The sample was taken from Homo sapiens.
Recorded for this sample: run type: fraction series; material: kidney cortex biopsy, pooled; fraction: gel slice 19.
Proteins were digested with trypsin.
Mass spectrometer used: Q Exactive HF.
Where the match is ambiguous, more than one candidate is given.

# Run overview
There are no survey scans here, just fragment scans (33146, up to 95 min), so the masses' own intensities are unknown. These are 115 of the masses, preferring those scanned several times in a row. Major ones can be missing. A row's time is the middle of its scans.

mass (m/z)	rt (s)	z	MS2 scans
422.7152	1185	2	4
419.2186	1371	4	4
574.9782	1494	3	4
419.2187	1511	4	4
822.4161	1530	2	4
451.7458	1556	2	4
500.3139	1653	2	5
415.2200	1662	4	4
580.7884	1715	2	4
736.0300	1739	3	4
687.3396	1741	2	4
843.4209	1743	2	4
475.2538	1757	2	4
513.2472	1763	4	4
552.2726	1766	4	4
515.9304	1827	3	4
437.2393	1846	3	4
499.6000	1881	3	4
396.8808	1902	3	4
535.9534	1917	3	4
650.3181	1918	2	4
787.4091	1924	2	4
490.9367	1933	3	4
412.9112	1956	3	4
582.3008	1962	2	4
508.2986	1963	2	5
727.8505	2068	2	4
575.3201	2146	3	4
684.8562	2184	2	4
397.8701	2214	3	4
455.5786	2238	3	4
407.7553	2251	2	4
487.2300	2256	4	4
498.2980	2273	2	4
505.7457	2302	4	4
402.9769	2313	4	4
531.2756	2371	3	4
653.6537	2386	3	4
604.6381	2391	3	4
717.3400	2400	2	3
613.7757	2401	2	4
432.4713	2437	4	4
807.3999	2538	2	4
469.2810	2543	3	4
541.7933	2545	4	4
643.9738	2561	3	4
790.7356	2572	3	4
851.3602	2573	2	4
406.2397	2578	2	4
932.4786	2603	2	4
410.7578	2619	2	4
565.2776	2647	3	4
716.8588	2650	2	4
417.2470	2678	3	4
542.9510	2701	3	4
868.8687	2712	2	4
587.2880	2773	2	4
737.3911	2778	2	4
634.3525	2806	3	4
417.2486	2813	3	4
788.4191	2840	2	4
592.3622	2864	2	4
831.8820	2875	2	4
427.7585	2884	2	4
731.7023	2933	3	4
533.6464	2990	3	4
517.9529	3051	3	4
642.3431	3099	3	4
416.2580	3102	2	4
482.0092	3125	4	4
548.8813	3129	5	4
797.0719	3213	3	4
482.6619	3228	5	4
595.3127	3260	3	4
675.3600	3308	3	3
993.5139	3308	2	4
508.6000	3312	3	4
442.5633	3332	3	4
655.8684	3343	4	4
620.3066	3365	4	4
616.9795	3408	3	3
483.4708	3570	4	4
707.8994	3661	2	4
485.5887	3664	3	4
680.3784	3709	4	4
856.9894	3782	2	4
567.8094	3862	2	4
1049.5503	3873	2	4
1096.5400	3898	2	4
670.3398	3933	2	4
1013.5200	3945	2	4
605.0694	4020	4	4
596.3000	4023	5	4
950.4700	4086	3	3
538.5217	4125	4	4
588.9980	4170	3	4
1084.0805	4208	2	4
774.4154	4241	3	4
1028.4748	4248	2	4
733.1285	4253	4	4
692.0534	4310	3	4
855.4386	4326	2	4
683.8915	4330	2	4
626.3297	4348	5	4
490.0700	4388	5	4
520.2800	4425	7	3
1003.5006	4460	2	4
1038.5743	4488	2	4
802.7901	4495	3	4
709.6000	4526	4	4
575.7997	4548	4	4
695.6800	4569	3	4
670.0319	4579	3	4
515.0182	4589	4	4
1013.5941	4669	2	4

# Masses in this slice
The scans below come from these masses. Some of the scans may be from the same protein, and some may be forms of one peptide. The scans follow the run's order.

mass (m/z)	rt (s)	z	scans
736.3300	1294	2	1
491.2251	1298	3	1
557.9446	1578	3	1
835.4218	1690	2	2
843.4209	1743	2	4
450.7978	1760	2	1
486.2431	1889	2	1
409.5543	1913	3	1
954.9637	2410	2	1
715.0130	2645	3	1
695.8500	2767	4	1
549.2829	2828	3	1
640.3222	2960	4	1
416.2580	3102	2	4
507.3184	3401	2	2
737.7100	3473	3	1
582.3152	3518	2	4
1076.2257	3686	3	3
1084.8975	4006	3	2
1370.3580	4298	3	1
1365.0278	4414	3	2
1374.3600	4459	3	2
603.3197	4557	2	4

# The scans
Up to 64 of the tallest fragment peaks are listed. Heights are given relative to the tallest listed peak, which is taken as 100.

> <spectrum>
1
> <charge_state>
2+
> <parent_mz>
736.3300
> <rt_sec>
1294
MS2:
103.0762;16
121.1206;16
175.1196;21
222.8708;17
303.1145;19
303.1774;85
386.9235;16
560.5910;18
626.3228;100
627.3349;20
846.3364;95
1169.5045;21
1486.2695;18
Peak assignments: 175.1196 is y1 +R, 303.1774 is y2 +Q, 626.3228 is y5 +PPE, 303.1145 is b3 +C[Carbamidomethyl]AA, 846.3364 is b7, 1169.5045 is b10 +PPE
Possible sequences:
#1 C[Carbamidomethyl]AAEREEPPEQR (90%)

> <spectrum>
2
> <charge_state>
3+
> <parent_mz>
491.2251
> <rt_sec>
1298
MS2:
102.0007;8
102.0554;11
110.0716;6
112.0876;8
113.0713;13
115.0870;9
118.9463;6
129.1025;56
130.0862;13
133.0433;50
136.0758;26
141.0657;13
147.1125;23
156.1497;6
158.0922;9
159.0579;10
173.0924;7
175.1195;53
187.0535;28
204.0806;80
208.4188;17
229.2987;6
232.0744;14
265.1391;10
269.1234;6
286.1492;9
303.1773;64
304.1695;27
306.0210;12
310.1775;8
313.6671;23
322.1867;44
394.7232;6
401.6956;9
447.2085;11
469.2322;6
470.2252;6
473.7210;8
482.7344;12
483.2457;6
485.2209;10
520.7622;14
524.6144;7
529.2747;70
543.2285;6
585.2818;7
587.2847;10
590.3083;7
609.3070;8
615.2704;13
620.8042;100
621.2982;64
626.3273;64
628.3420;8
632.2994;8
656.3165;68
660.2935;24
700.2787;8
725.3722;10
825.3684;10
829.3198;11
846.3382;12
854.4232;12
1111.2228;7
The same neutral mass as scan 1, at another charge and at about the same time. Shared peaks include scan 1's b7, y1, y2 and y5.
Peak assignments: 175.1195 is y1 +R, 303.1773 is y2 +Q, 529.2747 is y4 +PE, 265.1391 is y4(2+), 626.3273 is y5 +P, 313.6671 is y5(2+), 520.7622 is y8(2+) +REE, 585.2818 is y9(2+) +E, 620.8042 is y10(2+) +A, 656.3165 is y11(2+) +A, 232.0744 is b2 +C[Carbamidomethyl]A, 846.3382 is b7, 158.0922 is y1-NH3, 286.1492 is y2-NH3, 609.3070 is y5-NH3, 700.2787 is b6-NH3, 829.3198 is b7-NH3, 133.0433 is a1, 204.0806 is a2, 485.2209 is prec-H2O(3+), 102.0554 is Imm-E, 112.0876 is Imm-R-NH3
Possible sequences:
#1 C[Carbamidomethyl]AAEREEPPEQR (99%)

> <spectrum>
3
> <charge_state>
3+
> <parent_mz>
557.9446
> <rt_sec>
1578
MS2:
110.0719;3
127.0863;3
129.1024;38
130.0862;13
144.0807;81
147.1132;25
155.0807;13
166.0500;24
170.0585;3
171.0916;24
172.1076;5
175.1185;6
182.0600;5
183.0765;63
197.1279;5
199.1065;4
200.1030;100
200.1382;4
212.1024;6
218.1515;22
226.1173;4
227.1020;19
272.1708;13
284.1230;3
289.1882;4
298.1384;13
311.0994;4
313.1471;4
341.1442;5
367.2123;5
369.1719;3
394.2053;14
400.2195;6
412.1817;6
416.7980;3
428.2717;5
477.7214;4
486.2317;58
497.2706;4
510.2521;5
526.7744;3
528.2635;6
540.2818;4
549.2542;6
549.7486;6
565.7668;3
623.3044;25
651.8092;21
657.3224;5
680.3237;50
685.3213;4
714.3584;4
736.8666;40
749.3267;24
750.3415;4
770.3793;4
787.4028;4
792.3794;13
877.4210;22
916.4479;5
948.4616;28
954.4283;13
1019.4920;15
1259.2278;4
Peak assignments: 147.1132 is y1 +K, 218.1515 is y2 +A, 289.1882 is y3 +A, 749.3267 is y7, 877.4210 is y8 +K, 948.4616 is y9 +A, 1019.4920 is y10 +A, 510.2521 is y10(2+), 623.3044 is y12(2+) +PE, 651.8092 is y13(2+) +G, 680.3237 is y14(2+) +G, 736.8666 is y15(2+) +L, 200.1030 is b2 +AQ, 129.1024 is y1-H2O, 130.0862 is y1-NH3, 200.1382 is y2-H2O, 400.2195 is y4-H2O, 565.7668 is y11-H2O(2+), 792.3794 is y16-NH3(2+), 183.0765 is b2-NH3, 172.1076 is a2, 127.0863 is internal GP-CO, 155.0807 is internal GP, 199.1065 is internal PE-CO, 212.1024 is internal GGP, 227.1020 is internal PE, 284.1230 is internal GPE, 298.1384 is internal PEA, 341.1442 is internal GGPE, 497.2706 is internal PEAAK
Possible sequences:
#1 AQLGGPEAAKSDET[Formyl]AAK (65%)
#2 AQLGGPEAAKS[Formyl]DETAAK (25%)

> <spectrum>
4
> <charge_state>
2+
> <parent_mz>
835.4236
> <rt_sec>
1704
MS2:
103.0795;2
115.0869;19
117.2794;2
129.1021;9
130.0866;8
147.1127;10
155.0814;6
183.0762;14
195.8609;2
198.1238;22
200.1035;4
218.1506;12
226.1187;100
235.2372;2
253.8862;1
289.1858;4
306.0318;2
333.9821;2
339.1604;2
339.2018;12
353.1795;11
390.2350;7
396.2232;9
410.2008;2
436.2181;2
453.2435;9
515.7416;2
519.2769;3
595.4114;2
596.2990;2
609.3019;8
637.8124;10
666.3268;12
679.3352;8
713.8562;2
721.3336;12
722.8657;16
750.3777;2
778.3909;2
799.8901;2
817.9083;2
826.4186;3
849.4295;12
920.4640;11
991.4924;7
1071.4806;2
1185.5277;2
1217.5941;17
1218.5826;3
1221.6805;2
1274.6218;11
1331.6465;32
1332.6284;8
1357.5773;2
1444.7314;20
Peak assignments: 147.1127 is y1 +K, 218.1506 is y2 +A, 289.1858 is y3 +A, 390.2350 is y4 +T, 519.2769 is y5 +E, 721.3336 is y7 +SD, 849.4295 is y8 +K, 920.4640 is y9 +A, 991.4924 is y10 +A, 1217.5941 is y12 +PE, 609.3019 is y12(2+), 1274.6218 is y13 +G, 637.8124 is y13(2+), 1331.6465 is y14 +G, 666.3268 is y14(2+), 1444.7314 is y15 +L, 722.8657 is y15(2+), 226.1187 is b2 +[Delta:H(2)C(2)]-AQ, 339.2018 is b3 +L, 396.2232 is b4 +G, 453.2435 is b5 +G, 679.3352 is b7 +PE, 750.3777 is b8 +A, 129.1021 is y1-H2O, 130.0866 is y1-NH3, 713.8562 is y15-H2O(2+), 778.3909 is y16-NH3(2+), 436.2181 is b5-NH3, 198.1238 is a2, 826.4186 is prec-H2O(2+), 155.0814 is internal GP
Possible sequences:
#1 [Delta:H(2)C(2)]-AQLGGPEAAKSDETAAK (80%)
#2 none of these (20%)

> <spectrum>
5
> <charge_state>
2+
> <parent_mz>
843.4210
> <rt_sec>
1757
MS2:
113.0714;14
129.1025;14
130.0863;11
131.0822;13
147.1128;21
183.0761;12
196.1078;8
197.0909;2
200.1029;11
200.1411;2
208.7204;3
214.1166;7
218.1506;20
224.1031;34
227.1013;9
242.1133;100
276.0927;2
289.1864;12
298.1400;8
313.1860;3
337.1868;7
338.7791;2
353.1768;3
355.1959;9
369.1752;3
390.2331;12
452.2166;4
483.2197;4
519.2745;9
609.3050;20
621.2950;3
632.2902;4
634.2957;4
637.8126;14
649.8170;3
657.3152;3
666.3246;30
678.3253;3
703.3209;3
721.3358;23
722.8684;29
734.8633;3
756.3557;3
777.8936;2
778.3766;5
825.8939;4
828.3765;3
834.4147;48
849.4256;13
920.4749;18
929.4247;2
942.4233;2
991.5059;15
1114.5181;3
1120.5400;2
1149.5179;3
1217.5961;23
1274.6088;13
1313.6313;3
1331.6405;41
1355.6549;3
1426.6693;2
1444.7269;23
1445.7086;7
Peak assignments: 147.1128 is y1 +K, 218.1506 is y2 +A, 289.1864 is y3 +A, 390.2331 is y4 +T, 519.2745 is y5 +E, 634.2957 is y6 +D, 721.3358 is y7 +S, 849.4256 is y8 +K, 920.4749 is y9 +A, 991.5059 is y10 +A, 1120.5400 is y11 +E, 1217.5961 is y12 +P, 609.3050 is y12(2+), 1274.6088 is y13 +G, 637.8126 is y13(2+), 1331.6405 is y14 +G, 666.3246 is y14(2+), 1444.7269 is y15 +L, 722.8684 is y15(2+), 242.1133 is b2 +[Acetyl]-AQ, 355.1959 is b3 +L, 129.1025 is y1-H2O, 130.0863 is y1-NH3, 200.1411 is y2-H2O, 703.3209 is y7-H2O, 1313.6313 is y14-H2O, 657.3152 is y14-H2O(2+), 777.8936 is y16-H2O(2+), 778.3766 is y16-NH3(2+), 224.1031 is b2-H2O, 337.1868 is b3-H2O, 452.2166 is b5-NH3, 214.1166 is a2, 834.4147 is prec-H2O(2+), 227.1013 is internal PE, 298.1400 is internal PEA, 369.1752 is internal PEAA
Possible sequences:
#1 [Acetyl]-AQLGGPEAAKSDETAAK (85%)
#2 none of these (15%)

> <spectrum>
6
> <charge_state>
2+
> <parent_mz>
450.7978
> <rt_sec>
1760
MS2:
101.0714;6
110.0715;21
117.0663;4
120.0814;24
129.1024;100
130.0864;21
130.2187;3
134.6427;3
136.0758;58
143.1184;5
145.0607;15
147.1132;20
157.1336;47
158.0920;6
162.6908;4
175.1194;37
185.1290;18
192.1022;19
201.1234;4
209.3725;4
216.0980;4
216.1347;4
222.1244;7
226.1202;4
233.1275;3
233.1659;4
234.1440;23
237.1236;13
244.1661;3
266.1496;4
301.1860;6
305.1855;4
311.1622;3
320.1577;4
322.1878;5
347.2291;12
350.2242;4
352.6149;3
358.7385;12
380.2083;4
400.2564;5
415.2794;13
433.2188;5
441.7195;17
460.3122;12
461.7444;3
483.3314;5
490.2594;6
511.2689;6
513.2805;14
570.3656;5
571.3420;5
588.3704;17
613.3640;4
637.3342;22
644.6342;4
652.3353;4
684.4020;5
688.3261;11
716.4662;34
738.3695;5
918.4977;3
Peak assignments: 147.1132 is y1 +K, 234.1440 is y2 +S, 347.2291 is y3 +L, 460.3122 is y4 +I, 588.3704 is y5 +Q, 716.4662 is y6 +K, 358.7385 is y6(2+), 415.2794 is y7(2+) +L, 185.1290 is b2 +AL, 129.1024 is y1-H2O, 130.0864 is y1-NH3, 216.1347 is y2-H2O, 570.3656 is y5-H2O, 571.3420 is y5-NH3, 350.2242 is y6-NH3(2+), 157.1336 is a2, 483.3314 is internal LKQI, 101.0714 is Imm-Q
Possible sequences:
#1 ALKQILSK (99%)

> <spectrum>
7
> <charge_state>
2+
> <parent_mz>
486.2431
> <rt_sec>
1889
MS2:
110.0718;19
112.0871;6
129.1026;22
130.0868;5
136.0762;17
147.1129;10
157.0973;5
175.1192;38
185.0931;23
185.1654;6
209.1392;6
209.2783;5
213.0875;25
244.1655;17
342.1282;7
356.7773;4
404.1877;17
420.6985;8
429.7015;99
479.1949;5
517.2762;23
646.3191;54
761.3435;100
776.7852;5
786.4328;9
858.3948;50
Peak assignments: 175.1192 is y1 +R, 404.1877 is y3 +ND, 517.2762 is y4 +I, 646.3191 is y5 +E, 761.3435 is y6 +D, 858.3948 is y7 +P, 429.7015 is y7(2+), 420.6985 is y7-H2O(2+), 185.0931 is internal PD-CO, 213.0875 is internal PD, 342.1282 is internal PDE, 112.0871 is Imm-R-NH3
Possible sequences:
#1 IPDEINDR (99%)

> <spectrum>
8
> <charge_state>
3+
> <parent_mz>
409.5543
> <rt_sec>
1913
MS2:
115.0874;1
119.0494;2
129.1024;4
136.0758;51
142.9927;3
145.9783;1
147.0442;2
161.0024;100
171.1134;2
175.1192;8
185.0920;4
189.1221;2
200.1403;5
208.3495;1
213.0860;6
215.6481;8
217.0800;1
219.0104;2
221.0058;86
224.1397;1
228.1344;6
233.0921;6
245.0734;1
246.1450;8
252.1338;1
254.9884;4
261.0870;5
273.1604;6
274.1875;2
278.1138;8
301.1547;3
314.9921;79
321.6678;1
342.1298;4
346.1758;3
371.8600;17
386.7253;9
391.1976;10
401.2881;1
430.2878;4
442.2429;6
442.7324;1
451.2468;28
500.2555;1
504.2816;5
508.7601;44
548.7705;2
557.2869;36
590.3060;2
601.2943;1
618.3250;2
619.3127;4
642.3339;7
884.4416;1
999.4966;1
Peak assignments: 175.1192 is y1 +R, 274.1875 is y2 +V, 430.2878 is y3 +R, 215.6481 is y3(2+), 273.1604 is y4(2+) +D, 386.7253 is y6(2+) +IN, 451.2468 is y7(2+) +E, 508.7601 is y8(2+) +D, 557.2869 is y9(2+) +P, 371.8600 is y9(3+), 642.3339 is y5-NH3, 321.6678 is y5-NH3(2+), 442.2429 is y7-H2O(2+), 442.7324 is y7-NH3(2+), 548.7705 is y9-NH3(2+), 342.1298 is internal PDE
Possible sequences:
#1 IPDEINDRVR (99%)

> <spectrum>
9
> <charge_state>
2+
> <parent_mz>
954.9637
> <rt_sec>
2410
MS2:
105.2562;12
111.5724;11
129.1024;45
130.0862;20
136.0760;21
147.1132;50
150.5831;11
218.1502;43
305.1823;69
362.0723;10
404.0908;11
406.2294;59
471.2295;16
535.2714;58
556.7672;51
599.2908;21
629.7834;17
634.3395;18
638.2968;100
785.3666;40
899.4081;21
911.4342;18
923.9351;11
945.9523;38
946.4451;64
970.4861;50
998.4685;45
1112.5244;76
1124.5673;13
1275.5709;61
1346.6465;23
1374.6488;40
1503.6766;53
Peak assignments: 147.1132 is y1 +K, 218.1502 is y2 +A, 305.1823 is y3 +S, 406.2294 is y4 +T, 535.2714 is y5 +E, 634.3395 is y6 +V, 911.4342 is y8 +NY, 1124.5673 is y10 +NV, 471.2295 is b4, 599.2908 is b5 +Q, 785.3666 is b6 +W, 899.4081 is b7 +N, 998.4685 is b8 +V, 1112.5244 is b9 +N, 556.7672 is b9(2+), 1275.5709 is b10 +Y, 638.2968 is b10(2+), 1374.6488 is b11 +V, 1503.6766 is b12 +E, 129.1024 is y1-H2O, 130.0862 is y1-NH3, 629.7834 is b10-NH3(2+), 970.4861 is a8, 945.9523 is prec-H2O(2+), 946.4451 is prec-NH3(2+), 136.0760 is Imm-Y
Possible sequences:
#1 NRAEQWNVNYVETSAK (99%)

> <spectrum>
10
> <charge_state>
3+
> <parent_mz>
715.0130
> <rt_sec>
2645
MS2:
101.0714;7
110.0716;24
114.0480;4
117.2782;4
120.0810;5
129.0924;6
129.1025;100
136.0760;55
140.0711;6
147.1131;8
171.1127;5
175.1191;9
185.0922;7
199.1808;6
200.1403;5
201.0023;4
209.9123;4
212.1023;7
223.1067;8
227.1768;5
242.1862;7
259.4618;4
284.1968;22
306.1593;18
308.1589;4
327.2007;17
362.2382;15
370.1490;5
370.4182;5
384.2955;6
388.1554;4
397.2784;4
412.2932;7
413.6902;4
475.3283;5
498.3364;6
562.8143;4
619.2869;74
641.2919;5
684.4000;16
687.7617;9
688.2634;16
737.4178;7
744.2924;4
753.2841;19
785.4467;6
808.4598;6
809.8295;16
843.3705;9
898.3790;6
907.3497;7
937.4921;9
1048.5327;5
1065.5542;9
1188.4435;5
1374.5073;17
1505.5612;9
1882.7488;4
Peak assignments: 175.1191 is y1 +R, 306.1593 is y2 +M, 619.2869 is y5 +PSE, 843.3705 is y7 +SH, 1188.4435 is y10 +DDD, 1374.5073 is y12 +GE, 687.7617 is y12(2+), 1505.5612 is y13 +M, 753.2841 is y13(2+), 809.8295 is y14(2+) +I, 242.1862 is b2 +LK, 412.2932 is b4 +GI, 744.2924 is y13-H2O(2+), 384.2955 is a4, 284.1968 is internal GII, 397.2784 is internal GIII, 110.0716 is Imm-H, 688.2634 is y12(2+)+i
Possible sequences:
#1 LKGIIIMGEDDDSHPSEMR (99%)

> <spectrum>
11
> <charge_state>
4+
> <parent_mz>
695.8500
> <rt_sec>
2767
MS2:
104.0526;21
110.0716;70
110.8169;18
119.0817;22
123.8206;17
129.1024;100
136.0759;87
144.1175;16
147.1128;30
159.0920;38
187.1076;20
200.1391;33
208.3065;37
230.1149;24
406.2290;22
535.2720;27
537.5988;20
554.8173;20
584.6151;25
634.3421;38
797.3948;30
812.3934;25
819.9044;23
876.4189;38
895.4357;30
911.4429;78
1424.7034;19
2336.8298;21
Peak assignments: 147.1128 is y1 +K, 406.2290 is y4 +TSA, 535.2720 is y5 +E, 634.3421 is y6 +V, 797.3948 is y7 +Y, 911.4429 is y8 +N, 819.9044 is y14(2+), 129.1024 is y1-H2O, 876.4189 is b15-H2O(2+), 200.1391 is a2, 187.1076 is internal VS, 136.0759 is Imm-Y, 159.0920 is Imm-W
Possible sequences:
#1 QVSVEEAKNRAEQWNVNYVETSAK isolated at M+1 (80%)
#2 none of these (20%)

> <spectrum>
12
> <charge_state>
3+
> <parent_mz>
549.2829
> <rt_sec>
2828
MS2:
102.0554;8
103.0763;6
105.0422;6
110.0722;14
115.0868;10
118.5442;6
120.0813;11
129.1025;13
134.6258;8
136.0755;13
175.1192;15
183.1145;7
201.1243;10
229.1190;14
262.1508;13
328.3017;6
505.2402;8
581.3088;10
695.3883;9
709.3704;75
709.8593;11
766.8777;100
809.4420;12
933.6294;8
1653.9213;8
Peak assignments: 175.1192 is y1 +R, 262.1508 is y2 +S, 505.2402 is y4 +NE, 709.3704 is y11(2+), 766.8777 is y12(2+) +D, 229.1190 is b2 +ID, 201.1243 is a2, 102.0554 is Imm-E
Possible sequences:
#1 IDLERLQC[Carbamidomethyl]LNESR (90%)

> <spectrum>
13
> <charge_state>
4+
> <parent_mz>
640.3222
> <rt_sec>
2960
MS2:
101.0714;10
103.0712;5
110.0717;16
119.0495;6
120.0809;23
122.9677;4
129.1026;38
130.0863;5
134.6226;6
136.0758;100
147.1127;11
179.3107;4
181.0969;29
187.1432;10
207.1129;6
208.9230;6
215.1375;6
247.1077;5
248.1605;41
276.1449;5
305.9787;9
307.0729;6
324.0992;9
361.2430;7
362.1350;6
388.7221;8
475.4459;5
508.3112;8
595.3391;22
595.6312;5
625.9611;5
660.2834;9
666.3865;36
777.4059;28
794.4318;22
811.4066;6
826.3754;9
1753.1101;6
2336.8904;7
Peak assignments: 147.1127 is y1 +K, 248.1605 is y2 +T, 361.2430 is y3 +L, 508.3112 is y4 +F, 595.3391 is y5 +S, 666.3865 is y6 +A, 794.4318 is y7 +Q, 324.0992 is b2 +YC[Carbamidomethyl], 826.3754 is b13(2+), 129.1026 is y1-H2O, 130.0863 is y1-NH3, 777.4059 is y7-NH3, 388.7221 is y7-H2O(2+), 660.2834 is b10-NH3(2+), 187.1432 is internal IT-CO, 215.1375 is internal IT, 101.0714 is Imm-Q, 110.0717 is Imm-H, 120.0809 is Imm-F, 136.0758 is Imm-Y
Possible sequences:
#1 YC[Carbamidomethyl]ENKFNDKHITTLQASFLTK (90%)

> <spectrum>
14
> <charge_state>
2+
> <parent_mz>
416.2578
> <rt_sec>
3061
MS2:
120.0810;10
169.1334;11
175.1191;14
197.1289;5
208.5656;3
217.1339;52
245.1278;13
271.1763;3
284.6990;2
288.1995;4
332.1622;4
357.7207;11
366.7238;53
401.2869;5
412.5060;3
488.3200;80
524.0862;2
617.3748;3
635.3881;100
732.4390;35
Peak assignments: 175.1191 is y1 +R, 288.1995 is y2 +L, 401.2869 is y3 +L, 488.3200 is y4 +S, 635.3881 is y5 +F, 732.4390 is y6 +P, 366.7238 is y6(2+), 197.1289 is b2 +VP, 271.1763 is y2-NH3, 617.3748 is y5-H2O, 357.7207 is y6-H2O(2+), 169.1334 is a2, 217.1339 is internal PF-CO, 245.1278 is internal PF, 332.1622 is internal PFS, 120.0810 is Imm-F
Possible sequences:
#1 VPFSLLR (99%)

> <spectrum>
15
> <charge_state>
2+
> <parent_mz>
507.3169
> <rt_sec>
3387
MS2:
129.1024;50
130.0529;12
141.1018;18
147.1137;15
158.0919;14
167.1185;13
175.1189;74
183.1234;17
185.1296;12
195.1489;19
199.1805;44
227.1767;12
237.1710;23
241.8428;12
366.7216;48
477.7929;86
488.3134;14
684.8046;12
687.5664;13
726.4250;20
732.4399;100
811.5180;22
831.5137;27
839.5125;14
Against scan 14, this peptide measures about 182.12 Da heavier. The peaks in common include that scan's y1, y4, y6 and y6(2+).
Peak assignments: 175.1189 is y1 +R, 488.3134 is y4 +SLL, 732.4399 is y6 +PF, 366.7216 is y6(2+), 831.5137 is y7 +V, 183.1234 is b1 +[Delta:H(2)C(2)]-R, 726.4250 is b6, 839.5125 is b7 +L, 158.0919 is y1-NH3, 811.5180 is a7, 199.1805 is internal LL-CO, 227.1767 is internal LL
Possible sequences:
#1 [Delta:H(2)C(2)]-RVPFSLLR (90%)

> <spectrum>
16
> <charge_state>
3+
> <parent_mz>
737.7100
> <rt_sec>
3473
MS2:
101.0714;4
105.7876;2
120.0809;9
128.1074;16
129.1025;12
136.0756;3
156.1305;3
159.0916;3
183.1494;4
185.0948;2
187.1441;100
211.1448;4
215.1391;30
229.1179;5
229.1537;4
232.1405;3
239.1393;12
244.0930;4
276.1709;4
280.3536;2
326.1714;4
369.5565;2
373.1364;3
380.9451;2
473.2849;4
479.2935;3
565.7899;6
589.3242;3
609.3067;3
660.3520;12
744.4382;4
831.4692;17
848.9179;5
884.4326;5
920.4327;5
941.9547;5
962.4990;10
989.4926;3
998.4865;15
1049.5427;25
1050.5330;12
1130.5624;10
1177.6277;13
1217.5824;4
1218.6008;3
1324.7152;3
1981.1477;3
Peak assignments: 232.1405 is y2 +GR, 473.2849 is y4 +QL, 744.4382 is y7 +GTI, 831.4692 is y8 +S, 962.4990 is y9 +M, 1049.5427 is y10 +S, 1177.6277 is y11 +K, 589.3242 is y11(2+), 1324.7152 is y12 +F, 848.9179 is y15(2+) +NEE, 884.4326 is y16(2+) +A, 941.9547 is y17(2+) +D, 998.4865 is y18(2+) +L, 215.1391 is b2 +TI, 989.4926 is y18-H2O(2+), 187.1441 is a2, 229.1179 is internal LD, 244.0930 is internal NE, 276.1709 is internal FK, 373.1364 is internal NEE, 101.0714 is Imm-Q, 120.0809 is Imm-F
Possible sequences:
#1 TILDANEEFKSMSGTIQLGR isolated at M+1 (99%)

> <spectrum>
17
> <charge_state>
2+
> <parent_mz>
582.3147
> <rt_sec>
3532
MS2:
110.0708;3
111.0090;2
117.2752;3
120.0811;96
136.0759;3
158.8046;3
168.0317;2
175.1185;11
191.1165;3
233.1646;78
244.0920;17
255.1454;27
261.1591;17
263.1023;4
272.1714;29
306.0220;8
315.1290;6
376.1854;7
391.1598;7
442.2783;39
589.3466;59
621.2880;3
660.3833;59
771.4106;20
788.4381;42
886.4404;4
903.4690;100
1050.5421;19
Peak assignments: 175.1185 is y1 +R, 272.1714 is y2 +P, 442.2783 is y4 +GL, 589.3466 is y5 +F, 660.3833 is y6 +A, 788.4381 is y7 +Q, 903.4690 is y8 +D, 1050.5421 is y9 +F, 261.1591 is b2 +LF, 376.1854 is b3 +D, 255.1454 is y2-NH3, 771.4106 is y7-NH3, 886.4404 is y8-NH3, 233.1646 is a2, 244.0920 is internal DQ, 263.1023 is internal FD, 315.1290 is internal DQA, 391.1598 is internal FDQ, 120.0811 is Imm-F
Possible sequences:
#1 LFDQAFGLPR (99%)

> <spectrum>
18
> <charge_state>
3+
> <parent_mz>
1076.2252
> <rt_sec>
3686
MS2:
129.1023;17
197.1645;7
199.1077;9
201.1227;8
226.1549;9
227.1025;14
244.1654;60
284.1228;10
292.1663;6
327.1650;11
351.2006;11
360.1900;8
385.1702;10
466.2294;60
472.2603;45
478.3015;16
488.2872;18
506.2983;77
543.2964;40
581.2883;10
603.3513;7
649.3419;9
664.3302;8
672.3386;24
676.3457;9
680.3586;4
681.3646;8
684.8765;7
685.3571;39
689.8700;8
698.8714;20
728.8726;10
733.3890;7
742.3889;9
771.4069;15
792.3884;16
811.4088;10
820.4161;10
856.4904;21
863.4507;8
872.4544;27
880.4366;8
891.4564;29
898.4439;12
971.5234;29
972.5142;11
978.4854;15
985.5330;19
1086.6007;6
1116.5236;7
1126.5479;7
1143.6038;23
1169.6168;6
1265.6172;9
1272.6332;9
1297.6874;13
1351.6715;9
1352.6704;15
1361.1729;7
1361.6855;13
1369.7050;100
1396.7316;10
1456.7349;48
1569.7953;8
Peak assignments: 244.1654 is y2 +PK, 472.2603 is y4 +PM, 543.2964 is y5 +A, 672.3386 is y6 +E, 771.4069 is y7 +V, 872.4544 is y8 +T, 985.5330 is y9 +L, 1086.6007 is y10 +T, 1143.6038 is y11 +G, 1272.6332 is y12 +E, 1369.7050 is y13 +P, 685.3571 is y13(2+), 1456.7349 is y14 +S, 728.8726 is y14(2+), 1569.7953 is y15 +L, 1361.1729 is y27(2+), 292.1663 is b2 +KY, 506.2983 is b4 +TL, 603.3513 is b5 +P, 856.4904 is b8 +PGV, 971.5234 is b9 +D, 1169.6168 is b11 +PT, 1297.6874 is b12 +Q, 649.3419 is b12(2+), 1396.7316 is b13 +V, 698.8714 is b13(2+), 742.3889 is b14(2+) +S, 129.1023 is y1-H2O, 226.1549 is y2-H2O, 1351.6715 is y13-H2O, 1352.6704 is y13-NH3, 676.3457 is y13-H2O(2+), 863.4507 is y17-H2O(2+), 488.2872 is b4-H2O, 689.8700 is b13-H2O(2+), 733.3890 is b14-H2O(2+), 820.4161 is b16-H2O(2+), 478.3015 is a4, 199.1077 is internal PT, 201.1227 is internal SL, 227.1025 is internal PE, 284.1228 is internal PEG, 327.1650 is internal PTQ, 351.2006 is internal PPGV, 385.1702 is internal PEGT, 466.2294 is internal PPGVD, 1361.6855 is y27(2+)+i
Possible sequences:
#1 KYTLPPGVDPTQVSSSLSPEGTLTVEAPMPK (99%)

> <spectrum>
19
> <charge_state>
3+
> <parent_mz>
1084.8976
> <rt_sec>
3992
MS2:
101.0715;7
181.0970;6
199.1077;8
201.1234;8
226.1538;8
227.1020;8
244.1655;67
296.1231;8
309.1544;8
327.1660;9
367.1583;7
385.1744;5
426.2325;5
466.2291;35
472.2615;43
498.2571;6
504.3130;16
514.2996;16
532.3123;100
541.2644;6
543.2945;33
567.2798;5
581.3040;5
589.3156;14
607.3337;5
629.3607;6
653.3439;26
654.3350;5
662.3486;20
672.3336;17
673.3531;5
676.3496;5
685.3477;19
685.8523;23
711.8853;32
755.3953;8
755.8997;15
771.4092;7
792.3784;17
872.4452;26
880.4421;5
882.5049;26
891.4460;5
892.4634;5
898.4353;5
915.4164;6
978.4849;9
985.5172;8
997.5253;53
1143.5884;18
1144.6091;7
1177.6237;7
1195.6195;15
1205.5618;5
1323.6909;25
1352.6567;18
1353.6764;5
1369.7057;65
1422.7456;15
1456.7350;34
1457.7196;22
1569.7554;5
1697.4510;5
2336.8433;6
Against scan 18, this peptide measures about 26.02 Da heavier. Recurring here: scan 18's y5, y6, y7, y8, y11, y13, y13(2+) and y14. Shifted by that mass: that scan's b4 to 532.3123, b5 to 629.3607, b8 to 882.5049, b9 to 997.5253, b11 to 1195.6195.
Peak assignments: 244.1655 is y2 +PK, 472.2615 is y4 +PM, 543.2945 is y5 +A, 672.3336 is y6 +E, 771.4092 is y7 +V, 872.4452 is y8 +T, 1143.5884 is y11 +GTL, 1369.7057 is y13 +PE, 685.3477 is y13(2+), 1456.7350 is y14 +S, 532.3123 is b4, 629.3607 is b5 +P, 882.5049 is b8 +PGV, 997.5253 is b9 +D, 1195.6195 is b11 +PT, 1323.6909 is b12 +Q, 662.3486 is b12(2+), 1422.7456 is b13 +V, 711.8853 is b13(2+), 755.3953 is b14(2+) +S, 226.1538 is y2-H2O, 654.3350 is y6-H2O, 1352.6567 is y13-NH3, 676.3496 is y13-H2O(2+), 514.2996 is b4-H2O, 1177.6237 is b11-H2O, 589.3156 is b11-H2O(2+), 653.3439 is b12-H2O(2+), 504.3130 is a4, 181.0970 is internal PT-H2O, 199.1077 is internal PT, 201.1234 is internal SL, 227.1020 is internal PE, 309.1544 is internal PTQ-H2O, 327.1660 is internal PTQ, 426.2325 is internal PTQV, 466.2291 is internal PPGVD, 498.2571 is internal PEGTL, 101.0715 is Imm-Q, 685.8523 is y13(2+)+i, 755.8997 is b14(2+)+i
Possible sequences:
#1 [Delta:H(2)C(2)]-KYTLPPGVDPTQVSSSLSPEGTLTVEAPMPK (75%)
#2 none of these (25%)

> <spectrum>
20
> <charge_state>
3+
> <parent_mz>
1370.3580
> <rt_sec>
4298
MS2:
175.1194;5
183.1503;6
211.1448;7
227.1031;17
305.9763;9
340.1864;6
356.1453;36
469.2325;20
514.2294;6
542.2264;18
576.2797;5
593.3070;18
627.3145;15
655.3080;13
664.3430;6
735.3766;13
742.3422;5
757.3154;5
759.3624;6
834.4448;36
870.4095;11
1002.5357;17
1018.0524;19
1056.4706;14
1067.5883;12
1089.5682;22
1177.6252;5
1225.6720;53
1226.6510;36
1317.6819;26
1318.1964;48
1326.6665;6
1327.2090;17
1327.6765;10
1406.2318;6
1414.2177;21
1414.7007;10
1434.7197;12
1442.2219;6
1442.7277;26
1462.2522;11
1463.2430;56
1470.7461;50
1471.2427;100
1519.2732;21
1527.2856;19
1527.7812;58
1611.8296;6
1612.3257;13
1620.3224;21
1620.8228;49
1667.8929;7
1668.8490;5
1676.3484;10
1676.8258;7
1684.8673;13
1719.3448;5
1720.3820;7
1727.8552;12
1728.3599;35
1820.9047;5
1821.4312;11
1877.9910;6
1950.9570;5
Peak assignments: 175.1194 is y1 +R, 593.3070 is y5, 664.3430 is y6 +A, 735.3766 is y7 +A, 834.4448 is y8 +V, 1002.5357 is y10 +PA, 1089.5682 is y11 +S, 1667.8929 is y17, 1877.9910 is y19 +PL, 1225.6720 is y24(2+), 1442.2219 is y28(2+), 1470.7461 is y29(2+) +G, 1527.2856 is y30(2+) +L, 1620.3224 is y31(2+) +W, 1727.8552 is y33(2+) +SQ, 1820.9047 is y34(2+) +W, 211.1448 is b2 +LP, 340.1864 is b3 +E, 469.2325 is b4 +E, 655.3080 is b5 +W, 742.3422 is b6 +S, 870.4095 is b7 +Q, 1056.4706 is b8 +W, 576.2797 is y5-NH3, 1317.6819 is y25-H2O(2+), 1318.1964 is y25-NH3(2+), 1462.2522 is y29-NH3(2+), 1611.8296 is y31-NH3(2+), 1719.3448 is y33-NH3(2+), 183.1503 is a2, 627.3145 is a5, 227.1031 is internal PE, 356.1453 is internal PEE, 542.2264 is internal PEEW, 757.3154 is internal PEEWSQ, 1471.2427 is y29(2+)+i, 1527.7812 is y30(2+)+i, 1612.3257 is y31-NH3(2+)+i, 1620.8228 is y31(2+)+i, 1728.3599 is y33(2+)+i
Possible sequences:
#1 LPEEWSQWLGGSSW[Oxidation]PGYVRPLPPAAIESPAVAAPAYSR (70%)
#2 none of these (30%)

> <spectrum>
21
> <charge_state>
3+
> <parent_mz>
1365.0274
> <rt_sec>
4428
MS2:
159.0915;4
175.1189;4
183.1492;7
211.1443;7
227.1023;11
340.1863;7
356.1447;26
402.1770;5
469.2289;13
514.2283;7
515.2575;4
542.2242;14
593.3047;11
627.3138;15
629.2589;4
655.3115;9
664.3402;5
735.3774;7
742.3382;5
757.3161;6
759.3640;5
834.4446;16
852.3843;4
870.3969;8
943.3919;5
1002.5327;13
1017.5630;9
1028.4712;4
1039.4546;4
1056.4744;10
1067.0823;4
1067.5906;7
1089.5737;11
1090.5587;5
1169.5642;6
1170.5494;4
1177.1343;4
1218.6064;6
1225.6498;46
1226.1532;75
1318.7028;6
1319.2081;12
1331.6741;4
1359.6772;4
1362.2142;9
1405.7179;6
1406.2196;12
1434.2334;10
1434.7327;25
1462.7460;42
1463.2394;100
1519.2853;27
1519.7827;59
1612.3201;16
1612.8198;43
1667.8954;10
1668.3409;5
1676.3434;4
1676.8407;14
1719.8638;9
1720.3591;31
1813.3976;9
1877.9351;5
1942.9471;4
Peak assignments: 175.1189 is y1 +R, 593.3047 is y5, 664.3402 is y6 +A, 735.3774 is y7 +A, 834.4446 is y8 +V, 1002.5327 is y10 +PA, 1089.5737 is y11 +S, 1218.6064 is y12 +E, 1331.6741 is y13 +I, 1667.8954 is y17, 1017.5630 is y20(2+) +RPL, 1067.0823 is y21(2+) +V, 1177.1343 is y23(2+) +GY, 1225.6498 is y24(2+) +P, 1318.7028 is y25(2+) +W, 1362.2142 is y26(2+) +S, 1405.7179 is y27(2+) +S, 1434.2334 is y28(2+) +G, 1462.7460 is y29(2+) +G, 1519.2853 is y30(2+) +L, 1612.3201 is y31(2+) +W, 1676.3434 is y32(2+) +Q, 1719.8638 is y33(2+) +S, 211.1443 is b2 +LP, 340.1863 is b3 +E, 469.2289 is b4 +E, 655.3115 is b5 +W, 742.3382 is b6 +S, 870.3969 is b7 +Q, 1056.4744 is b8 +W, 1169.5642 is b9 +L, 852.3843 is b7-H2O, 1039.4546 is b8-NH3, 183.1492 is a2, 627.3138 is a5, 227.1023 is internal PE, 356.1447 is internal PEE, 402.1770 is internal WSQ, 515.2575 is internal SQWL, 542.2242 is internal PEEW, 629.2589 is internal PEEWS, 757.3161 is internal PEEWSQ, 159.0915 is Imm-W, 1067.5906 is y21(2+)+i, 1226.1532 is y24(2+)+i, 1319.2081 is y25(2+)+i, 1406.2196 is y27(2+)+i, 1434.7327 is y28(2+)+i, 1463.2394 is y29(2+)+i, 1519.7827 is y30(2+)+i, 1612.8198 is y31(2+)+i, 1676.8407 is y32(2+)+i, 1720.3591 is y33(2+)+i
Possible sequences:
#1 LPEEWSQWLGGSSWPGYVRPLPPAAIESPAVAAPAYSR (99%)

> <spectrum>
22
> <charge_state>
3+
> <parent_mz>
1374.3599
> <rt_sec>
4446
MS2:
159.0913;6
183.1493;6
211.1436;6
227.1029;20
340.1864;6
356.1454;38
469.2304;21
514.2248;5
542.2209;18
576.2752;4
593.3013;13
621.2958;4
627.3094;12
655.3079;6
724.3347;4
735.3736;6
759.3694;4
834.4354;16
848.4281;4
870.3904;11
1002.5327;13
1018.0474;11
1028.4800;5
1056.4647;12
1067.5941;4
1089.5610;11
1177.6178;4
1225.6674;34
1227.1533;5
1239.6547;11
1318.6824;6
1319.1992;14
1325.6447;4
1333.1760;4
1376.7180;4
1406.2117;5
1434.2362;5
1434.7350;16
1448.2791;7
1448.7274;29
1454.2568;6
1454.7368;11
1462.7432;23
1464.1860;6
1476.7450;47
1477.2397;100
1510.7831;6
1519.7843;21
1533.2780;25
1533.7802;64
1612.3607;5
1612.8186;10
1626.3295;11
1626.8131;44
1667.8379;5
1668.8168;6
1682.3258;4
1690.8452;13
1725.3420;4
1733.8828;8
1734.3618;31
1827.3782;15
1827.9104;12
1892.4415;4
Peak assignments: 593.3013 is y5, 735.3736 is y7 +AA, 834.4354 is y8 +V, 1002.5327 is y10 +PA, 1089.5610 is y11 +S, 1225.6674 is y24(2+), 1318.6824 is y25(2+) +W, 1476.7450 is y29(2+), 1533.2780 is y30(2+) +L, 1626.3295 is y31(2+) +W, 1733.8828 is y33(2+) +SQ, 211.1436 is b2 +LP, 340.1864 is b3 +E, 469.2304 is b4 +E, 655.3079 is b5 +W, 870.3904 is b7 +SQ, 1056.4647 is b8 +W, 576.2752 is y5-NH3, 1725.3420 is y33-NH3(2+), 724.3347 is b6-H2O, 183.1493 is a2, 627.3094 is a5, 1028.4800 is a8, 356.1454 is internal PEE, 542.2209 is internal PEEW, 159.0913 is Imm-W, 1477.2397 is y29(2+)+i, 1533.7802 is y30(2+)+i
Possible sequences:
#1 LPEEWSQWLGGS[Formyl]SWPGYVRPLPPAAIESPAVAAPAYSR (15%)
#2 LPEEWSQWLGGSS[Formyl]WPGYVRPLPPAAIESPAVAAPAYSR (15%)
#3 none of these (70%)

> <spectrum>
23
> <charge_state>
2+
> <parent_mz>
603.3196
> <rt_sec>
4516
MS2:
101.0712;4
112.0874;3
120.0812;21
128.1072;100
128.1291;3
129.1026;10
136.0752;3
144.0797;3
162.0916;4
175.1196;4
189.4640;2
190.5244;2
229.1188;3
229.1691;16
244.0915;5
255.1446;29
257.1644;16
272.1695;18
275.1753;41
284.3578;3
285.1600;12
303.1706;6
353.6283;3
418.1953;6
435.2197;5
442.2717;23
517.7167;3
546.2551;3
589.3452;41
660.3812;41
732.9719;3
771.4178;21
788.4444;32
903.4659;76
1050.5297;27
Compared with scan 17, this peptide measures about 42.01 Da heavier. Shared peaks include that scan's y1, y2, y4, y5, y6, y7, y8 and y9. Shifted by that mass: scan 17's b2 to 303.1706, b3 to 418.1953.
Peak assignments: 175.1196 is y1 +R, 272.1695 is y2 +P, 442.2717 is y4 +GL, 589.3452 is y5 +F, 660.3812 is y6 +A, 788.4444 is y7 +Q, 903.4659 is y8 +D, 1050.5297 is y9 +F, 303.1706 is b2 +[Acetyl]-LF, 418.1953 is b3 +D, 546.2551 is b4 +Q, 255.1446 is y2-NH3, 771.4178 is y7-NH3, 285.1600 is b2-H2O, 128.1072 is a1, 275.1753 is a2, 244.0915 is internal DQ, 101.0712 is Imm-Q, 112.0874 is Imm-R-NH3, 120.0812 is Imm-F
Possible sequences:
#1 [Acetyl]-LFDQAFGLPR (85%)
#2 none of these (15%)

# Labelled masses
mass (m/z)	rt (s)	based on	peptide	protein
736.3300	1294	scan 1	C[Carbamidomethyl]AAEREEPPEQR	PITHD1
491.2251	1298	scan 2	C[Carbamidomethyl]AAEREEPPEQR	PITHD1
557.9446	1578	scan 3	AQLGGPEAAKSDET[Formyl]AAK (site uncertain)	HSPB1
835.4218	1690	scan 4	[Delta:H(2)C(2)]-AQLGGPEAAKSDETAAK (uncertain)	HSPB1, if the peptide is right
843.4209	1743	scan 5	[Acetyl]-AQLGGPEAAKSDETAAK	HSPB1
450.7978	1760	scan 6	ALKQILSK	PDCD10
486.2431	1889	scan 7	IPDEINDR	PDCD10
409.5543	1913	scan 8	IPDEINDRVR	PDCD10
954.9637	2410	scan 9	NRAEQWNVNYVETSAK	RALA
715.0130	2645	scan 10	LKGIIIMGEDDDSHPSEMR	PITHD1
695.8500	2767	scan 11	QVSVEEAKNRAEQWNVNYVETSAK isolated at M+1 (uncertain)	RALA, if the peptide is right
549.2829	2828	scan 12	IDLERLQC[Carbamidomethyl]LNESR	PITHD1
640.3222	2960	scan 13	YC[Carbamidomethyl]ENKFNDKHITTLQASFLTK	RAB21
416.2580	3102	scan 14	VPFSLLR	HSPB1
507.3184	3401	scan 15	[Delta:H(2)C(2)]-RVPFSLLR	HSPB1
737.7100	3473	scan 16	TILDANEEFKSMSGTIQLGR isolated at M+1	BNIP1
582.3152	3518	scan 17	LFDQAFGLPR	HSPB1
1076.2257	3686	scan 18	KYTLPPGVDPTQVSSSLSPEGTLTVEAPMPK	HSPB1
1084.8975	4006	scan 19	[Delta:H(2)C(2)]-KYTLPPGVDPTQVSSSLSPEGTLTVEAPMPK (uncertain)	HSPB1, if the peptide is right
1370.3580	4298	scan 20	LPEEWSQWLGGSSW[Oxidation]PGYVRPLPPAAIESPAVAAPAYSR (uncertain)	HSPB1, if the peptide is right
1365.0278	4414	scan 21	LPEEWSQWLGGSSWPGYVRPLPPAAIESPAVAAPAYSR	HSPB1
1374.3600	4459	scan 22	LPEEWSQWLGGS[Formyl]SWPGYVRPLPPAAIESPAVAAPAYSR (only a guess)	HSPB1, if the peptide is right
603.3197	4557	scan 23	[Acetyl]-LFDQAFGLPR	HSPB1

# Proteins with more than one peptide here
- Scans 1, 2, 10 and 12: 3 peptides of PITH domain-containing protein 1 (PITHD1, Q9GZP4). These scans cover residues 14-25, 35-47 and 88-106 of its 211 residues.
- Scans 3, 5, 14, 15, 17, 18, 21 and 23: 6 peptides of Heat shock protein beta-1 (HSPB1, P04792). These scans cover residues 5-12, 28-75, 141-171 and 189-205 of its 205 residues. Scans 4, 19, 20 and 22 may belong here too.
- Scans 6, 7 and 8: 3 peptides of Programmed cell death protein 10 (PDCD10, Q9BUL8). These scans cover residues 109-126 of its 212 residues.